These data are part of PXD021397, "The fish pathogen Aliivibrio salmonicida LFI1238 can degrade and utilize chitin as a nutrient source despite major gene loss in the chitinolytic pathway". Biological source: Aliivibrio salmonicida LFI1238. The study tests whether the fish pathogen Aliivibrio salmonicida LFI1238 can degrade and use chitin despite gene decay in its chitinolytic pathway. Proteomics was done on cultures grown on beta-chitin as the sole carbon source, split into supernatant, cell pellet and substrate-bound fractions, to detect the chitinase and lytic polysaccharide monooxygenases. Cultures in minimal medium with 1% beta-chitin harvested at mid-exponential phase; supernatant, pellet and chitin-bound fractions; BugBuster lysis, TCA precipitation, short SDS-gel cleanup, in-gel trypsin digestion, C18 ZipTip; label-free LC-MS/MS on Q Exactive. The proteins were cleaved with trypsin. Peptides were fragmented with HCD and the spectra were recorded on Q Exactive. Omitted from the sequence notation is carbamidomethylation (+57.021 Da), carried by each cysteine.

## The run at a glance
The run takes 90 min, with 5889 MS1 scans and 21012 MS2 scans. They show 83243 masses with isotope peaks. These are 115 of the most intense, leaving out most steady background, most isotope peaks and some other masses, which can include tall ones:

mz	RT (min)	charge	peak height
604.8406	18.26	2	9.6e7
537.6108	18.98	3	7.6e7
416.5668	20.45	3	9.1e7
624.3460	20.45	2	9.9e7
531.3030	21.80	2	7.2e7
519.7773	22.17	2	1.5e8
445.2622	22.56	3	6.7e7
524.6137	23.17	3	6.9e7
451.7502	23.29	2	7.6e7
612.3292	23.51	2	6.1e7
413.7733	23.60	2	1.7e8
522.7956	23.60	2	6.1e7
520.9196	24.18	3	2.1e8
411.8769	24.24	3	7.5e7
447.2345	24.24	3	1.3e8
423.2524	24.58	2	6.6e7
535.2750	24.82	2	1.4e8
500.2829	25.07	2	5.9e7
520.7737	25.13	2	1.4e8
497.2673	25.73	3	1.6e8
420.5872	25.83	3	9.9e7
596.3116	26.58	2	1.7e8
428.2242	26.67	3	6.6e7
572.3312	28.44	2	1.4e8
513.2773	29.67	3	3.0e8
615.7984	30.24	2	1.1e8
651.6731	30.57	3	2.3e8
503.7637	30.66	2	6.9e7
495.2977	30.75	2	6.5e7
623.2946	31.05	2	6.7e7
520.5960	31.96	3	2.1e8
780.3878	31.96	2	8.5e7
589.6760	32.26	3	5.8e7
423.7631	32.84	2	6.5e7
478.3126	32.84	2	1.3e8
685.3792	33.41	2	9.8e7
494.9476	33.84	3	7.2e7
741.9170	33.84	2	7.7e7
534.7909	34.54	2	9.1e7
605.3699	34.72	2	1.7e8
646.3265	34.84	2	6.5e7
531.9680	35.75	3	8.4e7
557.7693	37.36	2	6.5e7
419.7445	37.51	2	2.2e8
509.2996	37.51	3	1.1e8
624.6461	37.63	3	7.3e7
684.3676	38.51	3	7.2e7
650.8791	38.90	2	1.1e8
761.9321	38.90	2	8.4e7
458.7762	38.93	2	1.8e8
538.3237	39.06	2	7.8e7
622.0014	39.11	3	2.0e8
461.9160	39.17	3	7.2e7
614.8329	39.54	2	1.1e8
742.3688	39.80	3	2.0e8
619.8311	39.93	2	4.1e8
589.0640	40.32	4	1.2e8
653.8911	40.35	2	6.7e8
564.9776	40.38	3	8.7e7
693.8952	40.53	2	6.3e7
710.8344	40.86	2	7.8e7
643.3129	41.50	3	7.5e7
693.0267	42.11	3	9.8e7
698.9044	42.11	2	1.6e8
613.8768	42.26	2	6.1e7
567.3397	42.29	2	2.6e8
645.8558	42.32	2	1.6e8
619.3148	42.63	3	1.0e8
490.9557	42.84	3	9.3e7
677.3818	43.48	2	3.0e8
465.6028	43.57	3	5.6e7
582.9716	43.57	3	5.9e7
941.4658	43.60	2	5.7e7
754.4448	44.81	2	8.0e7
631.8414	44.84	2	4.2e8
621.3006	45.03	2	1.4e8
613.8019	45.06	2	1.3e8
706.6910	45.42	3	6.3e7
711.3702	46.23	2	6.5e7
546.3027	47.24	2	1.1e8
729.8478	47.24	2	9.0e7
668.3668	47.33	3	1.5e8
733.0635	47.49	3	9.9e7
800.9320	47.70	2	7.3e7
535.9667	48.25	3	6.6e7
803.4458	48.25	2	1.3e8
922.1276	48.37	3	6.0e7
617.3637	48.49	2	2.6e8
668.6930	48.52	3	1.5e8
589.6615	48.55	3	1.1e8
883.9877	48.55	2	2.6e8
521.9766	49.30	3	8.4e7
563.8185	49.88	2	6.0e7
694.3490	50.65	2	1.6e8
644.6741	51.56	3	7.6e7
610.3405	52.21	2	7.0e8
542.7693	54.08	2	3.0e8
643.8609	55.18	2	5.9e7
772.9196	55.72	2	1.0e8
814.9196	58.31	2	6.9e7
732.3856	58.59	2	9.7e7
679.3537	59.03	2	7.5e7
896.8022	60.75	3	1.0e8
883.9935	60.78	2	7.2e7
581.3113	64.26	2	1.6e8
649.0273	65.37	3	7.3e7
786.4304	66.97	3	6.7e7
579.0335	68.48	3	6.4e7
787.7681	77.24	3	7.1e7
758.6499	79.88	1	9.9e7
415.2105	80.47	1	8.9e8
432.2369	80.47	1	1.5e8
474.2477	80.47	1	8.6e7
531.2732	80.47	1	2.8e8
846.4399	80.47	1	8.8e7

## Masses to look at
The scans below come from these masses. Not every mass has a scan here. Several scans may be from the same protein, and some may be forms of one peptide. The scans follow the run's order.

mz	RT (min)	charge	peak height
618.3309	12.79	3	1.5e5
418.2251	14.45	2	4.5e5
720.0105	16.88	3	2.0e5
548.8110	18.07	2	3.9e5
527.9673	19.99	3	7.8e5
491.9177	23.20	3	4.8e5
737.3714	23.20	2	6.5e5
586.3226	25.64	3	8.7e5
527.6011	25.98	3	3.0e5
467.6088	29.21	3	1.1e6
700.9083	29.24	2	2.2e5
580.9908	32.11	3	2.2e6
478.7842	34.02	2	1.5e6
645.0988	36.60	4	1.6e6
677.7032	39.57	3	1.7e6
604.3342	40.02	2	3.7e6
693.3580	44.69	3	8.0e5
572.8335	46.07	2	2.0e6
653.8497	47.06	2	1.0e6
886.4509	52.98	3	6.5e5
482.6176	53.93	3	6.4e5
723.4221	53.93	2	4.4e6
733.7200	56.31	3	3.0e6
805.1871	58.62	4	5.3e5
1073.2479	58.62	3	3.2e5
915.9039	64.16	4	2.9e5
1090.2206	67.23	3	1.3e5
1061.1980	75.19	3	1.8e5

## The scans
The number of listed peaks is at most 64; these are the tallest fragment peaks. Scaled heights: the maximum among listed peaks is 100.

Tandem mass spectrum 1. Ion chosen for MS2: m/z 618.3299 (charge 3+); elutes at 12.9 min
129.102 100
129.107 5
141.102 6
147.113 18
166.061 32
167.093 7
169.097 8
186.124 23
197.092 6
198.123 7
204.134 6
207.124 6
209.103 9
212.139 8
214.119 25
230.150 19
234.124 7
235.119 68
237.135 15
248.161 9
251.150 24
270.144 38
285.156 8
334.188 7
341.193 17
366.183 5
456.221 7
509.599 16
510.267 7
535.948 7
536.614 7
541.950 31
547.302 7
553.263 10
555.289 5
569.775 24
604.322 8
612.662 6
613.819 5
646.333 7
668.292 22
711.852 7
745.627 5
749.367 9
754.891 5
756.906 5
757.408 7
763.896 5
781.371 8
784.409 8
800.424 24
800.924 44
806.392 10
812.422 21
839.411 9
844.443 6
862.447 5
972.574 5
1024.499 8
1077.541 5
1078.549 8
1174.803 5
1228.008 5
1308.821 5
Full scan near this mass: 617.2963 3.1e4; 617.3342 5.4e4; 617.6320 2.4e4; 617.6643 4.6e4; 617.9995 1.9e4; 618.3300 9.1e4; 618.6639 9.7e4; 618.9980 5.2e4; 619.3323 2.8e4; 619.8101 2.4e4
Interpreted peaks: no ion series assigned
Candidate peptides: unassigned

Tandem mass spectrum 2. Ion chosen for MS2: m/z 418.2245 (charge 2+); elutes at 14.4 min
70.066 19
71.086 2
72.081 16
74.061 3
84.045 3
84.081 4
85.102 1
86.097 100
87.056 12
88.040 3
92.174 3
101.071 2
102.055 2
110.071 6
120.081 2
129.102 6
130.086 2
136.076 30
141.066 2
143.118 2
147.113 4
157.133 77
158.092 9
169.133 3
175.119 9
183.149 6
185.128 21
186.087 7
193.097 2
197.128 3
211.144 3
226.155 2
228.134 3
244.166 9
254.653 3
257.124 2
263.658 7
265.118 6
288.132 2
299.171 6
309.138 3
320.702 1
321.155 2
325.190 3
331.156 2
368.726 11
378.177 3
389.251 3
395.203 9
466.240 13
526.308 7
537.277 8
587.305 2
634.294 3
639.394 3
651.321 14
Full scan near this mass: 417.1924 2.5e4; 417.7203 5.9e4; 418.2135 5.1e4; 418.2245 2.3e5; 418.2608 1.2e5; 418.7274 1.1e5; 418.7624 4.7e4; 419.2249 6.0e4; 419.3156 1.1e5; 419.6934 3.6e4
Interpreted peaks:
86.097	Imm-L/I
157.133	a(2)+
136.076	Imm-Y
185.128	b(2)+
651.321	y(6)+
466.240	y(4)+
87.056	Imm-N
175.119	y(1)+
158.092	y(1)-NH3+
395.203	y(3)+
537.277	y(5)+
186.087	internal NA
299.171	b(3)+
634.294	y(6)-NH3+
228.134	internal LN
378.177	y(3)-NH3+
257.124	internal NAA
321.155	y(2)-NH3+
Candidate peptides:
1. ALNAAGYR	0.99

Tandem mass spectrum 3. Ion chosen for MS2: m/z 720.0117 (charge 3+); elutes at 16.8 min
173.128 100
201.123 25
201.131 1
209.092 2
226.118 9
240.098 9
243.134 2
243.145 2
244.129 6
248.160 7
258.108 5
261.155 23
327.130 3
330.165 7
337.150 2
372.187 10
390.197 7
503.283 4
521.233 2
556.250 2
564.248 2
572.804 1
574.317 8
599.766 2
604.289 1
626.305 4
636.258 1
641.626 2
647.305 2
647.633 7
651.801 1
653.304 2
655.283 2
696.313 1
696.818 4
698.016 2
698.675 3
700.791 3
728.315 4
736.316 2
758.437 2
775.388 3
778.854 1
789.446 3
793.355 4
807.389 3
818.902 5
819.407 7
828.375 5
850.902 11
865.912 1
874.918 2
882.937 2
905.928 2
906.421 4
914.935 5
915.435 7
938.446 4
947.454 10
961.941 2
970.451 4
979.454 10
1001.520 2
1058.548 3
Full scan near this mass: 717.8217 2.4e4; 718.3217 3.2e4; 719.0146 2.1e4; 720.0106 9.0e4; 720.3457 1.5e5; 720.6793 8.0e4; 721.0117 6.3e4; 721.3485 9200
Interpreted peaks:
173.128	a(2)+
201.123	b(2)+
261.155	y(2)+
850.902	y(15)++
372.187	y(3)-H2O+
947.454	y(17)-CH4SO++
979.454	y(17)++
240.098	internal EQ-H2O
574.317	y(5)+
390.197	y(3)+
915.435	y(16)++ isotope
330.165	b(3)+
819.407	y(15)-CH4SO++ isotope
244.129	y(2)-NH3+
828.375	b(15)++
258.108	internal EQ
818.902	y(15)-CH4SO++
914.935	y(16)++
970.451	y(17)-H2O++
503.283	y(4)+
906.421	y(16)-NH3++
775.388	y(14)-CH4SO++
807.389	y(14)++
698.675	precursor-CH4SO+++
700.791	b(12)++
905.928	y(16)-H2O++
758.437	y(7)+
736.316	b(13)++
653.304	y(17)+++
243.134	internal IE
243.145	y(2)-H2O+
882.937	y(16)-CH4SO++
572.804	y(10)++
Candidate peptides:
1. SIEQSANM[+15.9949]HRDDALAIENK	0.99

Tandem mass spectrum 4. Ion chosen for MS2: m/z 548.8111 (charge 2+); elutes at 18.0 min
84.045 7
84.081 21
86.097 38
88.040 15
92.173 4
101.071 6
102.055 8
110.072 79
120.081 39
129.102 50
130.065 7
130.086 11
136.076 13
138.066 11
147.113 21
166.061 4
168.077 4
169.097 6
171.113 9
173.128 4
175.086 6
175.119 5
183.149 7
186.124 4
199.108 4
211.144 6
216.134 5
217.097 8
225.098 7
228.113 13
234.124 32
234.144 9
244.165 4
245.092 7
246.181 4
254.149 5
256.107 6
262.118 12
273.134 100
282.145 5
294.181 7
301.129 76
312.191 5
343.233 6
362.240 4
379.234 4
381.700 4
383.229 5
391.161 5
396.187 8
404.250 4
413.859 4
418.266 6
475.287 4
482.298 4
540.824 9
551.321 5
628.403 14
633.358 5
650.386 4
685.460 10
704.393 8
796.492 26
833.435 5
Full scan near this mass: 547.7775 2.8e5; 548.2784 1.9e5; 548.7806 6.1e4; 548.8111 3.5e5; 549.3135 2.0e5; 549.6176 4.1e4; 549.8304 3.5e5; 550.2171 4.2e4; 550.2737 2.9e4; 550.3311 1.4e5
Interpreted peaks:
273.134	a(2)+
110.072	Imm-H
301.129	b(2)+
129.102	y(1)-H2O+
86.097	Imm-L/I
796.492	y(8)+
147.113	y(1)+
84.081	Imm-K-NH3
628.403	y(6)+
136.076	Imm-Y
130.086	y(1)-NH3+
171.113	internal AV
294.181	internal PLT-H2O
183.149	internal PL-CO
418.266	y(4)+
169.097	internal PA
211.144	internal PL
551.321	internal PAPLTA
833.435	b(8)-H2O+
312.191	internal PLT
383.229	internal APLT
246.181	y(2)+
482.298	internal PLTAV
381.700	b(7)-H2O++
379.234	internal PAPL
Candidate peptides:
1. HYPAPLTAVK	0.99
Further peaks fit a co-eluting peptide: NFEAGTAGISK (2+, m/z 547.78): y(2)+ 234.144, b(2)+ 262.118, b(3)+ 391.161, y(4)+ 404.250, y(5)+ 475.287, y(7)+ 633.358, y(8)+ 704.393

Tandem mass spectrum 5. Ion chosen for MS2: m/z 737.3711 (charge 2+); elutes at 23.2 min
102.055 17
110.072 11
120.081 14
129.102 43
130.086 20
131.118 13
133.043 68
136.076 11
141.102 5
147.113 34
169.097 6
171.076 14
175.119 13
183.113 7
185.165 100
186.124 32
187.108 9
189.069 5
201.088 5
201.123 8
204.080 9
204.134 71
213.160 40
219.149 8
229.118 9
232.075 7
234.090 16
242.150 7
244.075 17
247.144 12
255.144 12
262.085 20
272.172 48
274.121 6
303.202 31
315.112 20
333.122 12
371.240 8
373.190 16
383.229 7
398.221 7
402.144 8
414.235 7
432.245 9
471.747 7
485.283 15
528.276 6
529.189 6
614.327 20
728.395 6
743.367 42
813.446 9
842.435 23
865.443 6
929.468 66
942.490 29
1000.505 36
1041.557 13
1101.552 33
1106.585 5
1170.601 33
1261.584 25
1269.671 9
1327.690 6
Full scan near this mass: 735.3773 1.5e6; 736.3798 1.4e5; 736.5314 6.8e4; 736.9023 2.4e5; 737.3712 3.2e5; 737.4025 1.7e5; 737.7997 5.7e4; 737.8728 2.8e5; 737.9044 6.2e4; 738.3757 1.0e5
Interpreted peaks:
185.165	a(2)+
133.043	Imm-C(cam)
929.468	y(8)+
272.172	y(2)+
743.367	y(6)+
213.160	b(2)+
1000.505	y(9)+
1101.552	y(10)+
1261.584	y(11)+
842.435	y(7)+
262.085	internal CT
315.112	internal CTA-H2O
614.327	y(5)+
102.055	Imm-E
244.075	internal CT-H2O
234.090	internal CT-CO
373.190	b(3)+
485.283	y(4)+
175.119	y(1)+
333.122	internal CTA
255.144	y(2)-NH3+
229.118	internal VE
187.108	internal SV
201.123	internal VE-CO
371.240	y(3)+
274.121	internal IC
169.097	internal SV-H2O
Candidate peptides:
1. VICTASVEENVPR	0.99
Further peaks fit a co-eluting peptide: RIEEITAEVEVGK (2+, m/z 736.90): y(1)+ 147.113, y(2)+ 204.134, y(3)+ 303.202, y(4)+ 432.245, b(4)+ 528.276, b(7)+ 813.446, b(8)+ 942.490, b(9)+ 1041.557, b(10)+ 1170.601, b(11)+ 1269.671

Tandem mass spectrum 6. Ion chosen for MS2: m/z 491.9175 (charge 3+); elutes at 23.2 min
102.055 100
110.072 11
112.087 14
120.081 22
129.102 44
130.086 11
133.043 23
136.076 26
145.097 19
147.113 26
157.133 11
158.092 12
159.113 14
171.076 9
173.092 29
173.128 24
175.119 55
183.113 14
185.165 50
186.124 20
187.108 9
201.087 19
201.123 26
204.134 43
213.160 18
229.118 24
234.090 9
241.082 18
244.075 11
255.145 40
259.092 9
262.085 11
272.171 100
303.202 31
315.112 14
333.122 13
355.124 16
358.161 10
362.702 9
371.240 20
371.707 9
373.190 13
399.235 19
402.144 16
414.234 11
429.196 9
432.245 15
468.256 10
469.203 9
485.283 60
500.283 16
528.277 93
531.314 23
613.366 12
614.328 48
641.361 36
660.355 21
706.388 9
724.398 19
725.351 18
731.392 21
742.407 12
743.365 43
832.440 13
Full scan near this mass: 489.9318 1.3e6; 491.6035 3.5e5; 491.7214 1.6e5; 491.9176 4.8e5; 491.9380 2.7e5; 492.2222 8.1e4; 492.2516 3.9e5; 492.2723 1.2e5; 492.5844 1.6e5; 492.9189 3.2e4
The same neutral mass as scan 5, in a different charge state and at about the same time. The peaks in common include that scan's b(2)+, b(3)+, y(1)+, y(2)+, y(3)+, y(4)+, y(5)+ and y(6)+.
Interpreted peaks:
272.171	y(2)+
102.055	Imm-E
485.283	y(4)+
175.119	y(1)+
185.165	a(2)+
614.328	y(5)+
743.365	y(6)+
255.145	y(2)-NH3+
133.043	Imm-C(cam)
371.240	y(3)+
186.124	y(3)++
213.160	b(2)+
725.351	y(6)-H2O+
315.112	internal CTA-H2O
112.087	Imm-R-NH3
373.190	b(3)+
333.122	internal CTA
158.092	y(1)-NH3+
358.161	internal VEE
468.256	y(4)-NH3+
Candidate peptides:
1. VICTASVEENVPR	0.99
Further peaks fit a co-eluting peptide: RIEEITAEVEVGK (3+, m/z 491.60): y(1)+ 147.113, y(2)+ 204.134, y(3)+ 303.202, b(3)+ 399.235, y(4)+ 432.245, b(4)+ 528.277, y(5)+ 531.314, b(5)+ 641.361, y(6)+ 660.355, y(7)+ 731.392, b(6)+ 742.407, y(8)+ 832.440

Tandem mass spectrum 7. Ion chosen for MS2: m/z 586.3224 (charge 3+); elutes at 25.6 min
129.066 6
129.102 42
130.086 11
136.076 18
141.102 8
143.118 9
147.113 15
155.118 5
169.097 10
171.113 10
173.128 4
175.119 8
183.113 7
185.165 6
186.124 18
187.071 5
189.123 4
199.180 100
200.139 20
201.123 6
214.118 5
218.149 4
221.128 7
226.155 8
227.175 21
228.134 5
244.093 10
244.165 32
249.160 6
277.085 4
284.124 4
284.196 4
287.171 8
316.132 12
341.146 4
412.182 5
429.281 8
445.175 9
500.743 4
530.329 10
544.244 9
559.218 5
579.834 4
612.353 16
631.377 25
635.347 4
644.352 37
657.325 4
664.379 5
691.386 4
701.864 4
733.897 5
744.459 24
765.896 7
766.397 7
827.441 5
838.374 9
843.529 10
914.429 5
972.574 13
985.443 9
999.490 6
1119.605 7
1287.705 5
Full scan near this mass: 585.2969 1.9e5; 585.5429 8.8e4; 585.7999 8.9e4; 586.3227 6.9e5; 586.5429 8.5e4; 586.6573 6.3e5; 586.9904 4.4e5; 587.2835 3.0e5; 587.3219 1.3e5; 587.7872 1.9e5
Interpreted peaks:
199.180	a(2)+
129.102	y(1)-H2O+
644.352	y(12)++
244.165	y(2)+
631.377	y(6)+
744.459	y(7)+
227.175	b(2)+
186.124	internal GK
612.353	y(12)-CH4SO++
147.113	y(1)+
972.574	y(9)+
316.132	internal PAM[+15.9949]
130.086	y(1)-NH3+
244.093	internal GAD
843.529	y(8)+
530.329	y(5)+
171.113	internal IG
169.097	internal PA
544.244	internal PAM[+15.9949]EV
445.175	internal PAM[+15.9949]E
143.118	internal IG-CO
429.281	y(4)+
141.102	internal PA-CO
226.155	y(2)-H2O+
287.171	internal TGK
766.397	y(15)++ isotope
1119.605	y(10)+
765.896	y(15)++
129.066	internal GA
187.071	internal AD
914.429	b(9)+
1287.705	y(12)+
733.897	y(15)-CH4SO++
284.124	internal ADP
277.085	internal M[+15.9949]E
657.325	internal PAM[+15.9949]EVI
701.864	y(13)++
341.146	internal GADP
284.196	b(3)+
635.347	y(12)-H2O++
Candidate peptides:
1. LIGADPAM[+15.9949]EVITTGKPK	0.99

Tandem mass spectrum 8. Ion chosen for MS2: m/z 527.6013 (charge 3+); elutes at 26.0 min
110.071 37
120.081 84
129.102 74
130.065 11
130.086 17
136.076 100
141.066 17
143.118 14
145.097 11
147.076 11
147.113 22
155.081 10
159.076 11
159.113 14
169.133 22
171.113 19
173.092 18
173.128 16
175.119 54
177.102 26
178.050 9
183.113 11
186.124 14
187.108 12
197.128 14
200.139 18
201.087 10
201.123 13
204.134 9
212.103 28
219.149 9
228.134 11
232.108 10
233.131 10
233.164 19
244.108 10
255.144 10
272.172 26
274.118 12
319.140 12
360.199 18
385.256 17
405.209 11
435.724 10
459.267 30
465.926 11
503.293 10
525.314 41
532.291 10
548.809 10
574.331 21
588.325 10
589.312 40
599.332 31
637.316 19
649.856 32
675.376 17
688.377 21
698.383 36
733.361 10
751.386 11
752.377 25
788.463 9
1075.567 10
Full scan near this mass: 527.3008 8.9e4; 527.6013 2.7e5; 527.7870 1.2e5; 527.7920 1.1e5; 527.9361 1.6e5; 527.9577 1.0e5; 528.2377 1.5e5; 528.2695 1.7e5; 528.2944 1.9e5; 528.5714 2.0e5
Interpreted peaks:
136.076	Imm-Y
175.119	y(1)+
525.314	y(5)-CH4SO+
589.312	y(5)+
272.172	y(2)+
752.377	y(6)+
688.377	y(6)-CH4SO+
385.256	y(3)+
186.124	b(2)+
255.144	y(2)-NH3+
532.291	y(4)+
Candidate peptides:
1. GKGWVTAEYGM[+15.9949]LPR	0.99

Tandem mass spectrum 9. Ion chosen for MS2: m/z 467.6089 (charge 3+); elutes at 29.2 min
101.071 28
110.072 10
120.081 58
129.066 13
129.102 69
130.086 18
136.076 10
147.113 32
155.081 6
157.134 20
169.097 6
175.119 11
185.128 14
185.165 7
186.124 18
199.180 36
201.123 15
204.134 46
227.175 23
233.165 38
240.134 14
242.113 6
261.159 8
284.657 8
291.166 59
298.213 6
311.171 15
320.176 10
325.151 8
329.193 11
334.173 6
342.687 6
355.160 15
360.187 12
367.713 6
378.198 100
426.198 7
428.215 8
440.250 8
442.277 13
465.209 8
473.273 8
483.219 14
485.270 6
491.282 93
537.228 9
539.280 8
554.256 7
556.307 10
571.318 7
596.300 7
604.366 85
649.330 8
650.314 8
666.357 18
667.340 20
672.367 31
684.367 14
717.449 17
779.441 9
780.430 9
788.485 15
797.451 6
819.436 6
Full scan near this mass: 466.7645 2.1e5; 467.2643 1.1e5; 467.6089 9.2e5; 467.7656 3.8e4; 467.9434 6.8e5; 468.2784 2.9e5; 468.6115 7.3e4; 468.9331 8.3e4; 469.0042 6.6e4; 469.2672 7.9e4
Interpreted peaks:
378.198	y(4)+
491.282	y(5)+
604.366	y(6)+
129.102	y(1)-H2O+
291.166	y(3)+
120.081	b(2)-H2O++
204.134	y(2)+
199.180	internal LL-CO
147.113	y(1)+
101.071	a(1)+
227.175	internal LL
667.340	b(6)-NH3+
157.134	internal AL-CO
130.086	y(1)-NH3+
666.357	b(6)-H2O+
186.124	y(2)-H2O+
717.449	y(7)+
788.485	y(8)+
201.123	internal LS
355.160	b(3)-NH3+
240.134	b(2)-NH3+
684.367	b(6)+
185.128	internal AL
360.187	y(4)-H2O+
779.441	b(7)-H2O+
780.430	b(7)-NH3+
428.215	internal DLQA
473.273	y(5)-H2O+
596.300	b(5)-NH3+
334.173	b(6)-NH3++
342.687	b(6)++
797.451	b(7)+
298.213	internal ALL
485.270	b(4)+
Candidate peptides:
1. QKDLQALLLSSGK	0.99
Further peaks fit a co-eluting peptide: LFTELGPR (2+, m/z 466.76): y(1)+ 175.119, b(2)+ 261.159, y(3)+ 329.193, y(4)+ 442.277, y(5)+ 571.318, y(6)+ 672.367, y(7)+ 819.436

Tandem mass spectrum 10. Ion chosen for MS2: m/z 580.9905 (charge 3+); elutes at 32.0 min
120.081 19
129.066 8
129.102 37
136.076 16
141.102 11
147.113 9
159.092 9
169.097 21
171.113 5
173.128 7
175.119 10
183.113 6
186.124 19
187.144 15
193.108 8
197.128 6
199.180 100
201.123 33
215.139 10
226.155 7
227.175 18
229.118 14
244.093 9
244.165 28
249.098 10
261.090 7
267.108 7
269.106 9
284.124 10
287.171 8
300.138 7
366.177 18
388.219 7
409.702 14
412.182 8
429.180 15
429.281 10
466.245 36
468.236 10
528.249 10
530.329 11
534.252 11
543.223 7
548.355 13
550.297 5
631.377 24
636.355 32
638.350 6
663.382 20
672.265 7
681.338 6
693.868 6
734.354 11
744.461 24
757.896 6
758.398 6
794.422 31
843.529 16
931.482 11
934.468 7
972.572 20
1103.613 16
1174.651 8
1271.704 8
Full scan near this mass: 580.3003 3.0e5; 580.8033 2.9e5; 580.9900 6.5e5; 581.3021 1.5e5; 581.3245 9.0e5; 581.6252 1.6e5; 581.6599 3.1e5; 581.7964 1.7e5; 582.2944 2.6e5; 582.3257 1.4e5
Relative to scan 7, this peptide measures about 16.00 Da lighter. The peaks in common include scan 7's y(1)+, y(2)+, y(4)+, y(5)+, y(6)+, y(7)+, y(8)+ and y(9)+. Moved by the same mass, divided by the ion's charge: that scan's y(10)+ to 1103.613, y(12)+ to 1271.704, y(12)++ to 636.355, y(13)++ to 693.868, y(15)++ to 757.896.
Interpreted peaks:
199.180	a(2)+
129.102	y(1)-H2O+
636.355	y(12)++
244.165	y(2)+
631.377	y(6)+
744.461	y(7)+
972.572	y(9)+
227.175	b(2)+
843.529	y(8)+
1103.613	y(10)+
429.180	internal PAME
530.329	y(5)+
284.124	internal ADP
528.249	internal PAMEV
429.281	y(4)+
147.113	y(1)+
244.093	internal GAD
287.171	internal TGK
1174.651	y(11)+
1271.704	y(12)+
226.155	y(2)-H2O+
300.138	internal PAM
388.219	internal TTGK
758.398	y(15)++ isotope
757.896	y(15)++
693.868	y(13)++
638.350	b(7)+
Candidate peptides:
1. LIGADPAMEVITTGKPK	0.99

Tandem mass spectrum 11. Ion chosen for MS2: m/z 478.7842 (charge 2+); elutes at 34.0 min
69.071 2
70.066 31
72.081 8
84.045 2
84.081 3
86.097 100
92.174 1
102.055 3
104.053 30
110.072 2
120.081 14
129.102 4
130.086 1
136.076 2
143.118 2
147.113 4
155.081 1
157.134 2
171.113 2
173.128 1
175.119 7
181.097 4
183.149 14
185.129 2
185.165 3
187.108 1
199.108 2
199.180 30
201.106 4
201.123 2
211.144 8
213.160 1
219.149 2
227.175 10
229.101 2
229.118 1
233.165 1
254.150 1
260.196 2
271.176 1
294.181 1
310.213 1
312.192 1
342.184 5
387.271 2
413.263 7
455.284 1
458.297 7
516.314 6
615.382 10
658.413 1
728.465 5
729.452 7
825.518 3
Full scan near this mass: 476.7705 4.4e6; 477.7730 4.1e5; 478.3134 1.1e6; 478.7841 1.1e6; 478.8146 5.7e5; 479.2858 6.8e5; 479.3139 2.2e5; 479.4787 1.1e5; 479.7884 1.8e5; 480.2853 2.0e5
Interpreted peaks:
86.097	Imm-L/I
70.066	Imm-P
104.053	Imm-M
183.149	internal PL-CO
615.382	y(5)+
72.081	Imm-V
211.144	internal PL
413.263	y(7)++
175.119	y(1)+
516.314	y(4)+
728.465	y(6)+
342.184	b(3)+
201.106	a(2)+
185.165	internal LV-CO
102.055	Imm-E
825.518	y(7)+
84.045	Imm-E-H2O
387.271	y(3)+
229.101	b(2)+
201.123	internal VE-CO
229.118	internal VE
213.160	internal LV
271.176	y(2)-NH3+
310.213	internal PLV
Candidate peptides:
1. MPLVEVIR	0.99

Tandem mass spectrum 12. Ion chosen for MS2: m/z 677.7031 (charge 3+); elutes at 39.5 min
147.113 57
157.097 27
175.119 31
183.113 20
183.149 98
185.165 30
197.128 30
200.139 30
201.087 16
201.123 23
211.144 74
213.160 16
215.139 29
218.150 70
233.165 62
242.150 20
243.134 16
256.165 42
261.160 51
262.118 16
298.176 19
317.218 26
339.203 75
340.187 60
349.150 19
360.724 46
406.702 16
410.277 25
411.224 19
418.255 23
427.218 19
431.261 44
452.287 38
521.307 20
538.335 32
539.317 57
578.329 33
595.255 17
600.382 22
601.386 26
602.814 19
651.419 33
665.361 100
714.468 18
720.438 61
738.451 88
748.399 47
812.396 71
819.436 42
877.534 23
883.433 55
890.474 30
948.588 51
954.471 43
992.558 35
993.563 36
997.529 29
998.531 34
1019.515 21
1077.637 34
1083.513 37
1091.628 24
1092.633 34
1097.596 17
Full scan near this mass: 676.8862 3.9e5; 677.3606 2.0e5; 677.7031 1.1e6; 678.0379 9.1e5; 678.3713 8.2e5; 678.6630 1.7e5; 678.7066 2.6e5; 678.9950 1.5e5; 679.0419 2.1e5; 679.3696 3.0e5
Interpreted peaks:
665.361	y(6)+
183.149	internal PI-CO
738.451	b(7)+
339.203	internal PIQ
211.144	internal PI
812.396	y(7)+
218.150	y(2)+
720.438	b(7)-H2O+
340.187	internal PLE
539.317	b(10)++
147.113	y(1)+
883.433	y(8)+
948.588	b(9)+
261.160	b(5)-NH3++
748.399	y(7)-CH4SO+
360.724	b(7)-H2O++
431.261	y(4)+
954.471	y(9)+
819.436	y(8)-CH4SO+
452.287	internal PIQL
1083.513	y(10)+
1077.637	b(10)+
578.329	y(5)+
651.419	b(6)+
538.335	b(5)+
890.474	y(9)-CH4SO+
197.128	b(4)-NH3++
200.139	b(2)+
215.139	internal LE-CO
317.218	y(3)+
410.277	b(4)+
418.255	b(8)++
201.123	y(2)-NH3+
1019.515	y(10)-CH4SO+
521.307	b(5)-NH3+
183.113	b(2)-NH3+
242.150	internal IQ
411.224	internal PLEA
298.176	internal LSP
349.150	internal SFN
427.218	internal SPLE
201.087	internal EA
262.118	internal FN
406.702	y(7)++
243.134	internal LE
Candidate peptides:
1. KAPIQLSPLEAAM[+15.9949]SFNVAK	0.99

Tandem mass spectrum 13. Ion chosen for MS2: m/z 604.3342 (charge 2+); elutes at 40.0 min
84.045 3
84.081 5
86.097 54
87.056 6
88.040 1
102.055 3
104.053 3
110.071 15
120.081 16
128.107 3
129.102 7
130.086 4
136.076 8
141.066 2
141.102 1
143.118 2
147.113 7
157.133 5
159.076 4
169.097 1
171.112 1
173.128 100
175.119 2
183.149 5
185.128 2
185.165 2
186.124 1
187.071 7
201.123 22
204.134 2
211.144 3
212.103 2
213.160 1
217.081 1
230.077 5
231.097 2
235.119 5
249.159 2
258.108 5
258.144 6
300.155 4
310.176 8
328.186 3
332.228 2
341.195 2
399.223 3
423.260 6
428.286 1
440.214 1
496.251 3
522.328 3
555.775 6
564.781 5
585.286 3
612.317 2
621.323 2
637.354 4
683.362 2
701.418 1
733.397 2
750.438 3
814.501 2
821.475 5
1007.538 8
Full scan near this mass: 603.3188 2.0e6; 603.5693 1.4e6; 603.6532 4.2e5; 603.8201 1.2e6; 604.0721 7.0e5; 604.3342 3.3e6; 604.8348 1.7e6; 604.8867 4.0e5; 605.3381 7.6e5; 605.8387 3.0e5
Interpreted peaks:
173.128	a(2)+
86.097	Imm-L/I
201.123	b(2)+
136.076	Imm-Y
1007.538	y(9)+
310.176	y(2)+
129.102	y(1)-H2O+
147.113	y(1)+
187.071	internal GE
258.144	b(3)+
423.260	y(3)+
258.108	internal GEA
821.475	y(7)+
157.133	internal AI-CO
84.081	Imm-K-NH3
637.354	y(5)+
130.086	y(1)-NH3+
159.076	internal GE-CO
300.155	internal LGE
328.186	internal IDV
522.328	y(4)+
102.055	Imm-E
750.438	y(6)+
399.223	internal AIDV
84.045	Imm-E-H2O
185.128	internal AI
143.118	internal LG-CO
185.165	internal VL-CO
171.112	internal LG
213.160	internal VL
440.214	b(5)-H2O+
88.040	Imm-D
Candidate peptides:
1. SLGEAIDVLYK	0.99

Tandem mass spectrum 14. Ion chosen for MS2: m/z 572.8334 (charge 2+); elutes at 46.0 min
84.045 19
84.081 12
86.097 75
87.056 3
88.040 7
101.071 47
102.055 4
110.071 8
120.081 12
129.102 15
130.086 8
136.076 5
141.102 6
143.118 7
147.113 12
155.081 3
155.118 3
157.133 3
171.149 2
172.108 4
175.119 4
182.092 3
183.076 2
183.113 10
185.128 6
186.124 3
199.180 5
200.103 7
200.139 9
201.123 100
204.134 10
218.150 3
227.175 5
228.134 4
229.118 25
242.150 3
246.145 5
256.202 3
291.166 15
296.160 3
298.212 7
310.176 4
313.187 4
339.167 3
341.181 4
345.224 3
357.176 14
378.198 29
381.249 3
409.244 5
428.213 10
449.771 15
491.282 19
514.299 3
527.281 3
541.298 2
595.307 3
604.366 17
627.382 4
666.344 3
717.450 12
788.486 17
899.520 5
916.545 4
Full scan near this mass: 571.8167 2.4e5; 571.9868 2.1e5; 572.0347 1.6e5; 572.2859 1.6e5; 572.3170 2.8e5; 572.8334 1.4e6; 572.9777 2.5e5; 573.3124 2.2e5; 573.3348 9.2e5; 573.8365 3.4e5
Against scan 9, this peptide measures about 256.15 Da lighter. The peaks in common include scan 9's y(1)+, y(2)+, y(3)+, y(4)+, y(5)+, y(6)+, y(7)+ and y(8)+. Shifted by that mass: scan 9's b(4)+ to 229.118 (b(2)+ here), b(6)+ to 428.213 (b(4)+ here), b(7)+ to 541.298 (b(5)+ here).
Interpreted peaks:
201.123	a(2)+
86.097	Imm-L/I
101.071	Imm-Q
378.198	y(4)+
229.118	b(2)+
491.282	y(5)+
84.045	Imm-Q-NH3
604.366	y(6)+
788.486	y(8)+
129.102	y(1)-H2O+
291.166	y(3)+
449.771	y(9)-H2O++
357.176	b(3)+
84.081	Imm-K-NH3
147.113	y(1)+
717.450	y(7)+
428.213	b(4)+
204.134	y(2)+
130.086	y(1)-NH3+
88.040	a(1)+
298.212	internal ALL
200.103	internal QA
185.128	internal AL
227.175	internal LL
246.145	y(5)++
199.180	internal LL-CO
899.520	y(9)-NH3+
916.545	y(9)+
313.187	internal LQA
172.108	internal QA-CO
157.133	internal AL-CO
242.150	internal LQ
186.124	y(2)-H2O+
339.167	b(3)-H2O+
541.298	b(5)+
Candidate peptides:
1. DLQALLLSSGK	0.99

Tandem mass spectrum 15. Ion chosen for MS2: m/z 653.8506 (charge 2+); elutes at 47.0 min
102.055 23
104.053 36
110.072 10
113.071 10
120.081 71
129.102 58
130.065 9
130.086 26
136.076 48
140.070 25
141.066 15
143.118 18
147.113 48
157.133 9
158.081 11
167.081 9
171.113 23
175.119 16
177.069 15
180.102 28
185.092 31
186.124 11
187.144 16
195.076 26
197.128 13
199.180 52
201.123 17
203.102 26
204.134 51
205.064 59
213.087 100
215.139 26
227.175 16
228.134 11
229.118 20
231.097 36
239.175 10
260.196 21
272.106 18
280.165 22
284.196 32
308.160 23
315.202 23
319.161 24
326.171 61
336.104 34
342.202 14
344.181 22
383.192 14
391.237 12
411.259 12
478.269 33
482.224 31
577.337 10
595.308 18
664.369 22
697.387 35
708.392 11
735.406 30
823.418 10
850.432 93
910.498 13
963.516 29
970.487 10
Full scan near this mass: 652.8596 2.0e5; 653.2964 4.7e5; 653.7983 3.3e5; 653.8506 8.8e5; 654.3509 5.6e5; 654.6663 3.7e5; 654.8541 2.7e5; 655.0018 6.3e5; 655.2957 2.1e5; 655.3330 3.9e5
Interpreted peaks:
213.087	b(2)-H2O+
850.432	y(8)+
326.171	b(3)-H2O+
129.102	y(1)-H2O+
147.113	y(1)+
231.097	b(2)+
104.053	Imm-M
478.269	y(4)+
735.406	y(7)+
963.516	y(9)+
203.102	a(2)+
130.086	y(1)-NH3+
102.055	a(1)+
344.181	b(3)+
664.369	y(6)+
260.196	y(2)+
342.202	internal LID
391.237	y(3)+
577.337	y(5)+
Candidate peptides:
1. ETLIDASVSMLK	0.99
Further peaks fit a co-eluting peptide: M[+15.9949]GMFDIIYDGK (2+, m/z 653.30): y(2)+ 204.134, b(2)+ 205.064, y(3)+ 319.161, b(3)+ 336.104, y(4)+ 482.224, y(5)+ 595.308, y(6)+ 708.392, y(7)+ 823.418, y(8)+ 970.487

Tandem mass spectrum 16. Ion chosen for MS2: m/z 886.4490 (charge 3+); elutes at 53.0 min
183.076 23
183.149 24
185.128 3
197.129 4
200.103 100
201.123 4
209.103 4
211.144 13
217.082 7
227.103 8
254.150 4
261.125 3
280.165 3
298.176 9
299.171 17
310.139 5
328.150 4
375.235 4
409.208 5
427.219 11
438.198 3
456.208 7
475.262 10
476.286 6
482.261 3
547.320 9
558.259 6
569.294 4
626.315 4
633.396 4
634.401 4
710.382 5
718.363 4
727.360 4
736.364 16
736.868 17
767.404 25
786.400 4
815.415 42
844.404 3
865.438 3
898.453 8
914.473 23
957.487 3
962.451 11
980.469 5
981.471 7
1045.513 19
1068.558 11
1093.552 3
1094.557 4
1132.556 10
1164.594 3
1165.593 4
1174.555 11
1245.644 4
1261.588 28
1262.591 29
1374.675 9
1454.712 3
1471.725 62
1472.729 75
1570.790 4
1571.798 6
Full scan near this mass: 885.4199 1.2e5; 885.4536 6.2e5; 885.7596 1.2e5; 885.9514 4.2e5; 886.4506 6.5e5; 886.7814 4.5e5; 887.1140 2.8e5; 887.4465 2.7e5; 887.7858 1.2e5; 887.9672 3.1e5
Interpreted peaks:
815.415	y(8)+
1068.558	y(11)-CH4SO+
962.451	y(9)+
1132.556	y(11)+
475.262	y(5)+
898.453	y(17)-H2O++
718.363	y(7)+
1245.644	y(12)+
844.404	b(9)+
957.487	b(10)+
185.128	b(2)+
Candidate peptides:
1. LADDTASIGLPETQLGIM[+15.9949]PGWGGSVR	0.85

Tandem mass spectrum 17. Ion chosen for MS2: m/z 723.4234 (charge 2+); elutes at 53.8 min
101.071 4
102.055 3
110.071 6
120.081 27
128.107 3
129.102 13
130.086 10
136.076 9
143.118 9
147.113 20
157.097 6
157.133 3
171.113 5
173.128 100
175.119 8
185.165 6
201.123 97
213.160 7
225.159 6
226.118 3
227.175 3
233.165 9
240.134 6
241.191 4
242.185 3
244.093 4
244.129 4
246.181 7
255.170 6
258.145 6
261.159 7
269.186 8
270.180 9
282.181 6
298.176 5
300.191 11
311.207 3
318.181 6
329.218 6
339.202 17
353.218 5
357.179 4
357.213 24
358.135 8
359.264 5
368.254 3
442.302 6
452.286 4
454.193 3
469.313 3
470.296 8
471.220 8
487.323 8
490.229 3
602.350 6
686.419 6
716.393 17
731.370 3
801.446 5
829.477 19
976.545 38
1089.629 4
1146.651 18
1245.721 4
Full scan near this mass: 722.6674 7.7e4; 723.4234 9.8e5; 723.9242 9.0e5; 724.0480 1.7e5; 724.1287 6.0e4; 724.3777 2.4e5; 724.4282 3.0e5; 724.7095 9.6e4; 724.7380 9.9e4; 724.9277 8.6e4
Interpreted peaks:
173.128	a(2)+
201.123	b(2)+
976.545	y(8)+
120.081	Imm-F
357.213	b(4)+
147.113	y(1)+
829.477	y(7)+
1146.651	y(10)+
339.202	b(4)-H2O+
716.393	y(6)+
129.102	y(1)-H2O+
300.191	b(3)+
130.086	y(1)-NH3+
143.118	internal GI-CO
270.180	internal LVG
233.165	internal IF-CO
470.296	b(5)+
487.323	y(4)+
471.220	internal LNDQ
358.135	internal NDQ
261.159	internal IF
246.181	y(2)+
213.160	internal LV
329.218	a(4)+
282.181	b(3)-H2O+
602.350	y(5)+
157.097	internal VG
185.165	internal LV-CO
442.302	a(5)+
318.181	internal GIF
359.264	y(3)+
171.113	internal GI
101.071	Imm-Q
1089.629	y(9)+
244.093	internal DQ
357.179	internal DQL
1245.721	y(11)+
452.286	b(5)-H2O+
469.313	y(4)-H2O+
490.229	internal FLND
Candidate peptides:
1. SLVGIFLNDQLVK	0.99

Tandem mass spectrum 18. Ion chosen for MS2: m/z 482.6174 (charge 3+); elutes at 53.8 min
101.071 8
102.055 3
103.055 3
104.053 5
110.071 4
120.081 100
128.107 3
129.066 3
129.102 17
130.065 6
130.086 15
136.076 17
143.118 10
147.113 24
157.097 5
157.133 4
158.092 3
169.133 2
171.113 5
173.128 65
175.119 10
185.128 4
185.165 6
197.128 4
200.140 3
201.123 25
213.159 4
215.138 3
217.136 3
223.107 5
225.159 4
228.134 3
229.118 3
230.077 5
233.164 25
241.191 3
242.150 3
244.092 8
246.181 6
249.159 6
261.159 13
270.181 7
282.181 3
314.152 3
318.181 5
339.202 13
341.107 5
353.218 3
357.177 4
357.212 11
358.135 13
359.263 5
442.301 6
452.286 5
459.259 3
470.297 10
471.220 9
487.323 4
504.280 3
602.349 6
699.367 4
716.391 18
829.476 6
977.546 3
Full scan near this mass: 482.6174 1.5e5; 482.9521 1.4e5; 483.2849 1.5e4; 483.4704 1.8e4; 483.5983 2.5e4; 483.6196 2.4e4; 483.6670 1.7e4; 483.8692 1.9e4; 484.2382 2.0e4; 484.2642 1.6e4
The same neutral mass as scan 17, in a different charge state and at about the same time. Shared peaks include that scan's b(5)+, y(1)+, y(2)+, y(3)+, y(4)+, y(5)+, y(6)+ and y(7)+.
Interpreted peaks:
120.081	Imm-F
173.128	a(2)+
233.164	internal IF-CO
201.123	b(2)+
147.113	y(1)+
716.391	y(6)+
129.102	y(1)-H2O+
130.086	y(1)-NH3+
339.202	b(4)-H2O+
261.159	internal IF
358.135	internal NDQ
357.212	b(4)+
143.118	internal GI-CO
470.297	b(5)+
471.220	internal LNDQ
101.071	Imm-Q
244.092	internal DQ
270.181	internal LVG
246.181	y(2)+
602.349	y(5)+
829.476	y(7)+
185.165	internal LV-CO
442.301	a(5)+
318.181	internal GIF
157.097	internal VG
452.286	b(5)-H2O+
359.263	y(3)+
171.113	internal GI
230.077	internal ND
699.367	y(6)-NH3+
487.323	y(4)+
357.177	internal DQL
213.159	internal LV
228.134	internal LN
242.150	internal QL
200.140	internal LN-CO
282.181	b(3)-H2O+
Candidate peptides:
1. SLVGIFLNDQLVK	0.99

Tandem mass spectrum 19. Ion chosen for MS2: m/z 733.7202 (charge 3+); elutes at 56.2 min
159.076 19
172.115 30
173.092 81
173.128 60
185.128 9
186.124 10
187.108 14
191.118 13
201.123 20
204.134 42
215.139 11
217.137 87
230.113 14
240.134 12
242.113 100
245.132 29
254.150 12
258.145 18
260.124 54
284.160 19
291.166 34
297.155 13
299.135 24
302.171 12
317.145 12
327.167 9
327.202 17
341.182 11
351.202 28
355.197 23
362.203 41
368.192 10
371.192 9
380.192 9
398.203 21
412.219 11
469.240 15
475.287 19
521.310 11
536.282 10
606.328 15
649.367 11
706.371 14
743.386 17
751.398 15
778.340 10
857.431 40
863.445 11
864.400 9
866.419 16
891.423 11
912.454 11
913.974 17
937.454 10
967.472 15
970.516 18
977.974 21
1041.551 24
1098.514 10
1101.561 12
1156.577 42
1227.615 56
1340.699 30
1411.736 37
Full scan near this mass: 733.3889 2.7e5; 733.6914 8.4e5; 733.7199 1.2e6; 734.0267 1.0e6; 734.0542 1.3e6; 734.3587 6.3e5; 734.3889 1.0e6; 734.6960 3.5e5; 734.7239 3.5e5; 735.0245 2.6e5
Interpreted peaks:
242.113	b(3)-H2O+
217.137	internal MI-CO
173.092	b(2)+
173.128	internal SI-CO
1227.615	y(12)+
260.124	b(3)+
1156.577	y(11)+
204.134	y(2)+
362.203	y(4)+
857.431	y(8)+
1411.736	y(14)+
291.166	y(3)+
1340.699	y(13)+
245.132	internal MI
1041.551	y(10)+
355.197	b(4)-H2O+
201.123	internal SI
159.076	internal AS
475.287	y(5)+
284.160	internal SIT-H2O
970.516	y(9)+
258.145	internal ASV
743.386	y(7)+
913.974	y(19)++
606.328	y(6)+
187.108	y(2)-NH3+
706.371	y(14)++
230.113	internal TGA
317.145	internal TGAS
302.171	internal SIT
240.134	internal ASV-H2O
215.139	internal IT
863.445	y(18)++
186.124	y(2)-H2O+
371.192	internal ALAD
185.128	internal AL
Candidate peptides:
1. TASITGASVALADAINHMIASGK	0.99

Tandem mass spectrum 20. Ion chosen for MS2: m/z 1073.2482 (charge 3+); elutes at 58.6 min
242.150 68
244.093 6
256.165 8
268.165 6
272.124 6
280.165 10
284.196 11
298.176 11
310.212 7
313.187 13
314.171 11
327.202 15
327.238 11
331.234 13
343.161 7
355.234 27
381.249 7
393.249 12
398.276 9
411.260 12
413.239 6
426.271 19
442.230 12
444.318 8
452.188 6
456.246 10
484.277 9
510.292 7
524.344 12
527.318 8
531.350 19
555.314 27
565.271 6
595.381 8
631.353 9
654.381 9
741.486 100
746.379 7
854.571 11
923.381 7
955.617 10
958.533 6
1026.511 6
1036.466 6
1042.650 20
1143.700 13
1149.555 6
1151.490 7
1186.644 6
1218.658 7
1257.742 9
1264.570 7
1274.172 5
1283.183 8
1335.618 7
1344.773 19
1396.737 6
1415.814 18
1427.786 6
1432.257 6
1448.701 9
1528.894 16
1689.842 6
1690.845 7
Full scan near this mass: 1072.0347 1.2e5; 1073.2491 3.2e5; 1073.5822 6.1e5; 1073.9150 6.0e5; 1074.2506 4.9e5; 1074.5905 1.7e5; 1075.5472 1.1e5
Interpreted peaks:
741.486	y(7)+
242.150	b(3)+
555.314	b(6)+
355.234	b(4)+
1042.650	y(10)+
426.271	b(5)+
531.350	y(5)+
1344.773	y(13)+
1415.814	y(14)+
1528.894	y(15)+
1143.700	y(11)+
331.234	y(3)+
524.344	internal PISLL
411.260	internal IPIS
854.571	y(8)+
314.171	internal LAE
327.238	a(4)+
298.176	internal PIS
284.196	internal AVL
955.617	y(9)+
280.165	internal PIS-H2O
1257.742	y(12)+
398.276	a(5)+
654.381	b(7)+
595.381	internal PISLLA
527.318	a(6)+
444.318	y(4)+
343.161	internal VEN
1690.845	b(16)+ isotope
452.188	internal NEHA
413.239	internal VLAE
1026.511	b(10)+
1689.842	b(16)+
1396.737	y(26)++
1432.257	y(27)++
244.093	internal EN
1274.172	y(24)-NH3++
Candidate peptides:
1. AAVLAEVENEVNEHAILASNTSTIPISLLAK	0.99

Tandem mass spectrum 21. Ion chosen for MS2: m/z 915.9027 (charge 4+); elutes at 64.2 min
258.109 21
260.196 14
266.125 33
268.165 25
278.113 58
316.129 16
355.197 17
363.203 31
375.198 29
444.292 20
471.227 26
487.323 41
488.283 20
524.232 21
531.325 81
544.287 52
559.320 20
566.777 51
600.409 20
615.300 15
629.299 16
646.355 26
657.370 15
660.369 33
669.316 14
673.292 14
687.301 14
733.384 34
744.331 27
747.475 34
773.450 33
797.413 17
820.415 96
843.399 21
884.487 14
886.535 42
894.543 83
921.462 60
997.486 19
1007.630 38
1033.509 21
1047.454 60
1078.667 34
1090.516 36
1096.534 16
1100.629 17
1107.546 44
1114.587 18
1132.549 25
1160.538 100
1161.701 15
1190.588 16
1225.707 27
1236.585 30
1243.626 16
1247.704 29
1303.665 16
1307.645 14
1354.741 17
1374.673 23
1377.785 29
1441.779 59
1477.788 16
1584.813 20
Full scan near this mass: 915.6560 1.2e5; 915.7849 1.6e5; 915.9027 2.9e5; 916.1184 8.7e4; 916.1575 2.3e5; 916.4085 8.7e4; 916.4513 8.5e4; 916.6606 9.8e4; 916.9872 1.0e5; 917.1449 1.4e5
Interpreted peaks: no ion series assigned
Candidate peptides: no confident match

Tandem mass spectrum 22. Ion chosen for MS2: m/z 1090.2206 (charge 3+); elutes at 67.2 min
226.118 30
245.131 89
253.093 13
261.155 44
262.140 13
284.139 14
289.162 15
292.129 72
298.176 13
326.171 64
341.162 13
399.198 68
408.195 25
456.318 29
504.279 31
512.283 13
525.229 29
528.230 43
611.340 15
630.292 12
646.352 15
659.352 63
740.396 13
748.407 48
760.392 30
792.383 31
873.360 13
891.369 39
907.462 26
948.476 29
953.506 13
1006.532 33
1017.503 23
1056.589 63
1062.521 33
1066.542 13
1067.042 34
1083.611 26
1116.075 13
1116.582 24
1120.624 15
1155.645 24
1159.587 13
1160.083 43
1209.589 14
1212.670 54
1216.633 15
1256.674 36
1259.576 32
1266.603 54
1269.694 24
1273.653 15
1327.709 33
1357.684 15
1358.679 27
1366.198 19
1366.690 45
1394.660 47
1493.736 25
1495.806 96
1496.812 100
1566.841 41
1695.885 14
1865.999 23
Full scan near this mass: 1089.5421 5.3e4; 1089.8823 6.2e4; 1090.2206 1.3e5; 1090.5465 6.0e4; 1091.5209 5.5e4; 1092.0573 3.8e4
Interpreted peaks:
245.131	b(2)+
1366.690	y(26)++
261.155	y(2)+
1160.083	y(22)++
1256.674	y(12)+
1067.042	y(20)++
1327.709	y(13)+
1006.532	y(10)+
504.279	y(5)+
760.392	y(8)+
907.462	y(9)+
408.195	b(3)+
1116.582	y(21)++
1357.684	y(26)-H2O++
646.352	y(7)+
1273.653	y(24)++
1216.633	y(23)++
Candidate peptides:
1. MIYQGENLSVDYIEN[+0.9840]GIAHLVFNAAGSVNK picked at isotope +1	0.65
2. MIYQGENLSVDYIENGIAHLVFNAAGSVNK picked at isotope +2	0.15
3. MIYQGEN[+0.9840]LSVDYIENGIAHLVFNAAGSVNK picked at isotope +1	0.10
Deamidation and a 13C precursor both add about 1 Da.

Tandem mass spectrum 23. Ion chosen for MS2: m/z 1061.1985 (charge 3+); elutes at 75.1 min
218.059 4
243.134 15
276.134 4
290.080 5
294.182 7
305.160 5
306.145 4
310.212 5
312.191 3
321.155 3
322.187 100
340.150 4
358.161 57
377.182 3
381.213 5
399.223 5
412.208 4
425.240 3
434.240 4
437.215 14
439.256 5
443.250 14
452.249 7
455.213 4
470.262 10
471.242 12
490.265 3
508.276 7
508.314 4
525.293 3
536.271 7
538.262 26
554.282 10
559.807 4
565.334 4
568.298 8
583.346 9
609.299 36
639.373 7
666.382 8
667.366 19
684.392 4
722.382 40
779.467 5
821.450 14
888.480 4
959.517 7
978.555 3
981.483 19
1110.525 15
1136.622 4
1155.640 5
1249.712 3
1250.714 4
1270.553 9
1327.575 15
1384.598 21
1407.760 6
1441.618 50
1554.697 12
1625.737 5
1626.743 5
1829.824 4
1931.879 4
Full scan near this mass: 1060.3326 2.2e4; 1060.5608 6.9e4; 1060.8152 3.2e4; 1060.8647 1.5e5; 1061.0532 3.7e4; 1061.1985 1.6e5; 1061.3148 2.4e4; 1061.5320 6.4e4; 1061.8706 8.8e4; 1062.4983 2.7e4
Interpreted peaks:
322.187	y(2)+
358.161	b(3)+
1441.618	y(13)+
722.382	y(6)+
609.299	y(5)+
538.262	y(4)+
1384.598	y(12)+
981.483	y(8)+
667.366	b(6)+
1327.575	y(11)+
243.134	b(2)+
1110.525	y(9)+
437.215	y(3)+
443.250	a(4)+
821.450	y(7)+
1554.697	y(14)+
471.242	b(4)+
470.262	internal PTLSA
1270.553	y(10)+
583.346	internal PTLSAI
568.298	b(5)+
639.373	a(6)+
294.182	internal PVP
1407.760	b(14)+
1626.743	y(15)+ isotope
310.212	internal LPV
305.160	y(2)-NH3+
1625.737	y(15)+
399.223	internal PTLS
290.080	internal CE
306.145	internal TGF
1829.824	y(17)+
508.314	internal PVPTL
340.150	b(3)-H2O+
455.213	internal EDLP
1136.622	b(11)+
276.134	internal GFA
218.059	internal GC
1250.714	b(12)+ isotope
1249.712	b(12)+
425.240	internal DLPV
377.182	internal TGFA
312.191	internal PTL
978.555	b(9)+
Candidate peptides:
1. LEDLPVPTLSAITGFALGGGCECVLATDFR picked at isotope +2	0.99

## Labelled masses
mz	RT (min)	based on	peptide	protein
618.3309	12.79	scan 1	not assigned	-
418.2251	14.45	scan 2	ALNAAGYR	rpsK
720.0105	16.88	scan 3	SIEQSANM[+15.9949]HRDDALAIENK	fadB
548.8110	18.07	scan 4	HYPAPLTAVK	fadB
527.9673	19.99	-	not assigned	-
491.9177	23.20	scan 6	VICTASVEENVPR	rph
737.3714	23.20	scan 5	VICTASVEENVPR	rph
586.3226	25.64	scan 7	LIGADPAM[+15.9949]EVITTGKPK	fadB
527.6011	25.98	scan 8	GKGWVTAEYGM[+15.9949]LPR	rph
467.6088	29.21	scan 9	QKDLQALLLSSGK	fadB
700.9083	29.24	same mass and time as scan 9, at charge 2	QKDLQALLLSSGK	fadB
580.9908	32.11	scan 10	LIGADPAMEVITTGKPK	fadB
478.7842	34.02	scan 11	MPLVEVIR	fadB
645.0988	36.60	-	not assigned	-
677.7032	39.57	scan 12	KAPIQLSPLEAAM[+15.9949]SFNVAK	fadB
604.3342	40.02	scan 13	SLGEAIDVLYK	fadB
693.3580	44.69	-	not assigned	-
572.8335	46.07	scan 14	DLQALLLSSGK	fadB
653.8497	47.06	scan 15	ETLIDASVSMLK	fadB
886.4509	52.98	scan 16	LADDTASIGLPETQLGIM[+15.9949]PGWGGSVR	fadB
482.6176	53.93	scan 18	SLVGIFLNDQLVK	fadB
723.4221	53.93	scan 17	SLVGIFLNDQLVK	fadB
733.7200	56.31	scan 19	TASITGASVALADAINHMIASGK	rph
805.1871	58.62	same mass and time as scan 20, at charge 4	AAVLAEVENEVNEHAILASNTSTIPISLLAK	fadB
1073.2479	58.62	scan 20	AAVLAEVENEVNEHAILASNTSTIPISLLAK	fadB
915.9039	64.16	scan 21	not assigned	-
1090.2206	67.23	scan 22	MIYQGENLSVDYIEN[+0.9840]GIAHLVFNAAGSVNK picked at isotope +1 (uncertain)	fadB
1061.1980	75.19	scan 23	LEDLPVPTLSAITGFALGGGCECVLATDFR picked at isotope +2	fadB

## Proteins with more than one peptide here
- Scans 3, 4, 7, 9, 10, 11, 12, 13, 14, 15, 16, 17, 18, 20, 22 and 23: 14 peptides of Fatty acid oxidation complex subunit alpha (fadB, B6EGU2). These scans cover residues 1-30, 38-61, 98-153, 157-173, 191-202, 219-237, 247-275, 288-300, 408-438 and 458-465 of its 726 residues.
- Scans 5, 6, 8 and 19: 3 peptides of Ribonuclease PH (rph, B6EPI9). These scans cover residues 37-49, 55-68 and 127-149 of its 238 residues.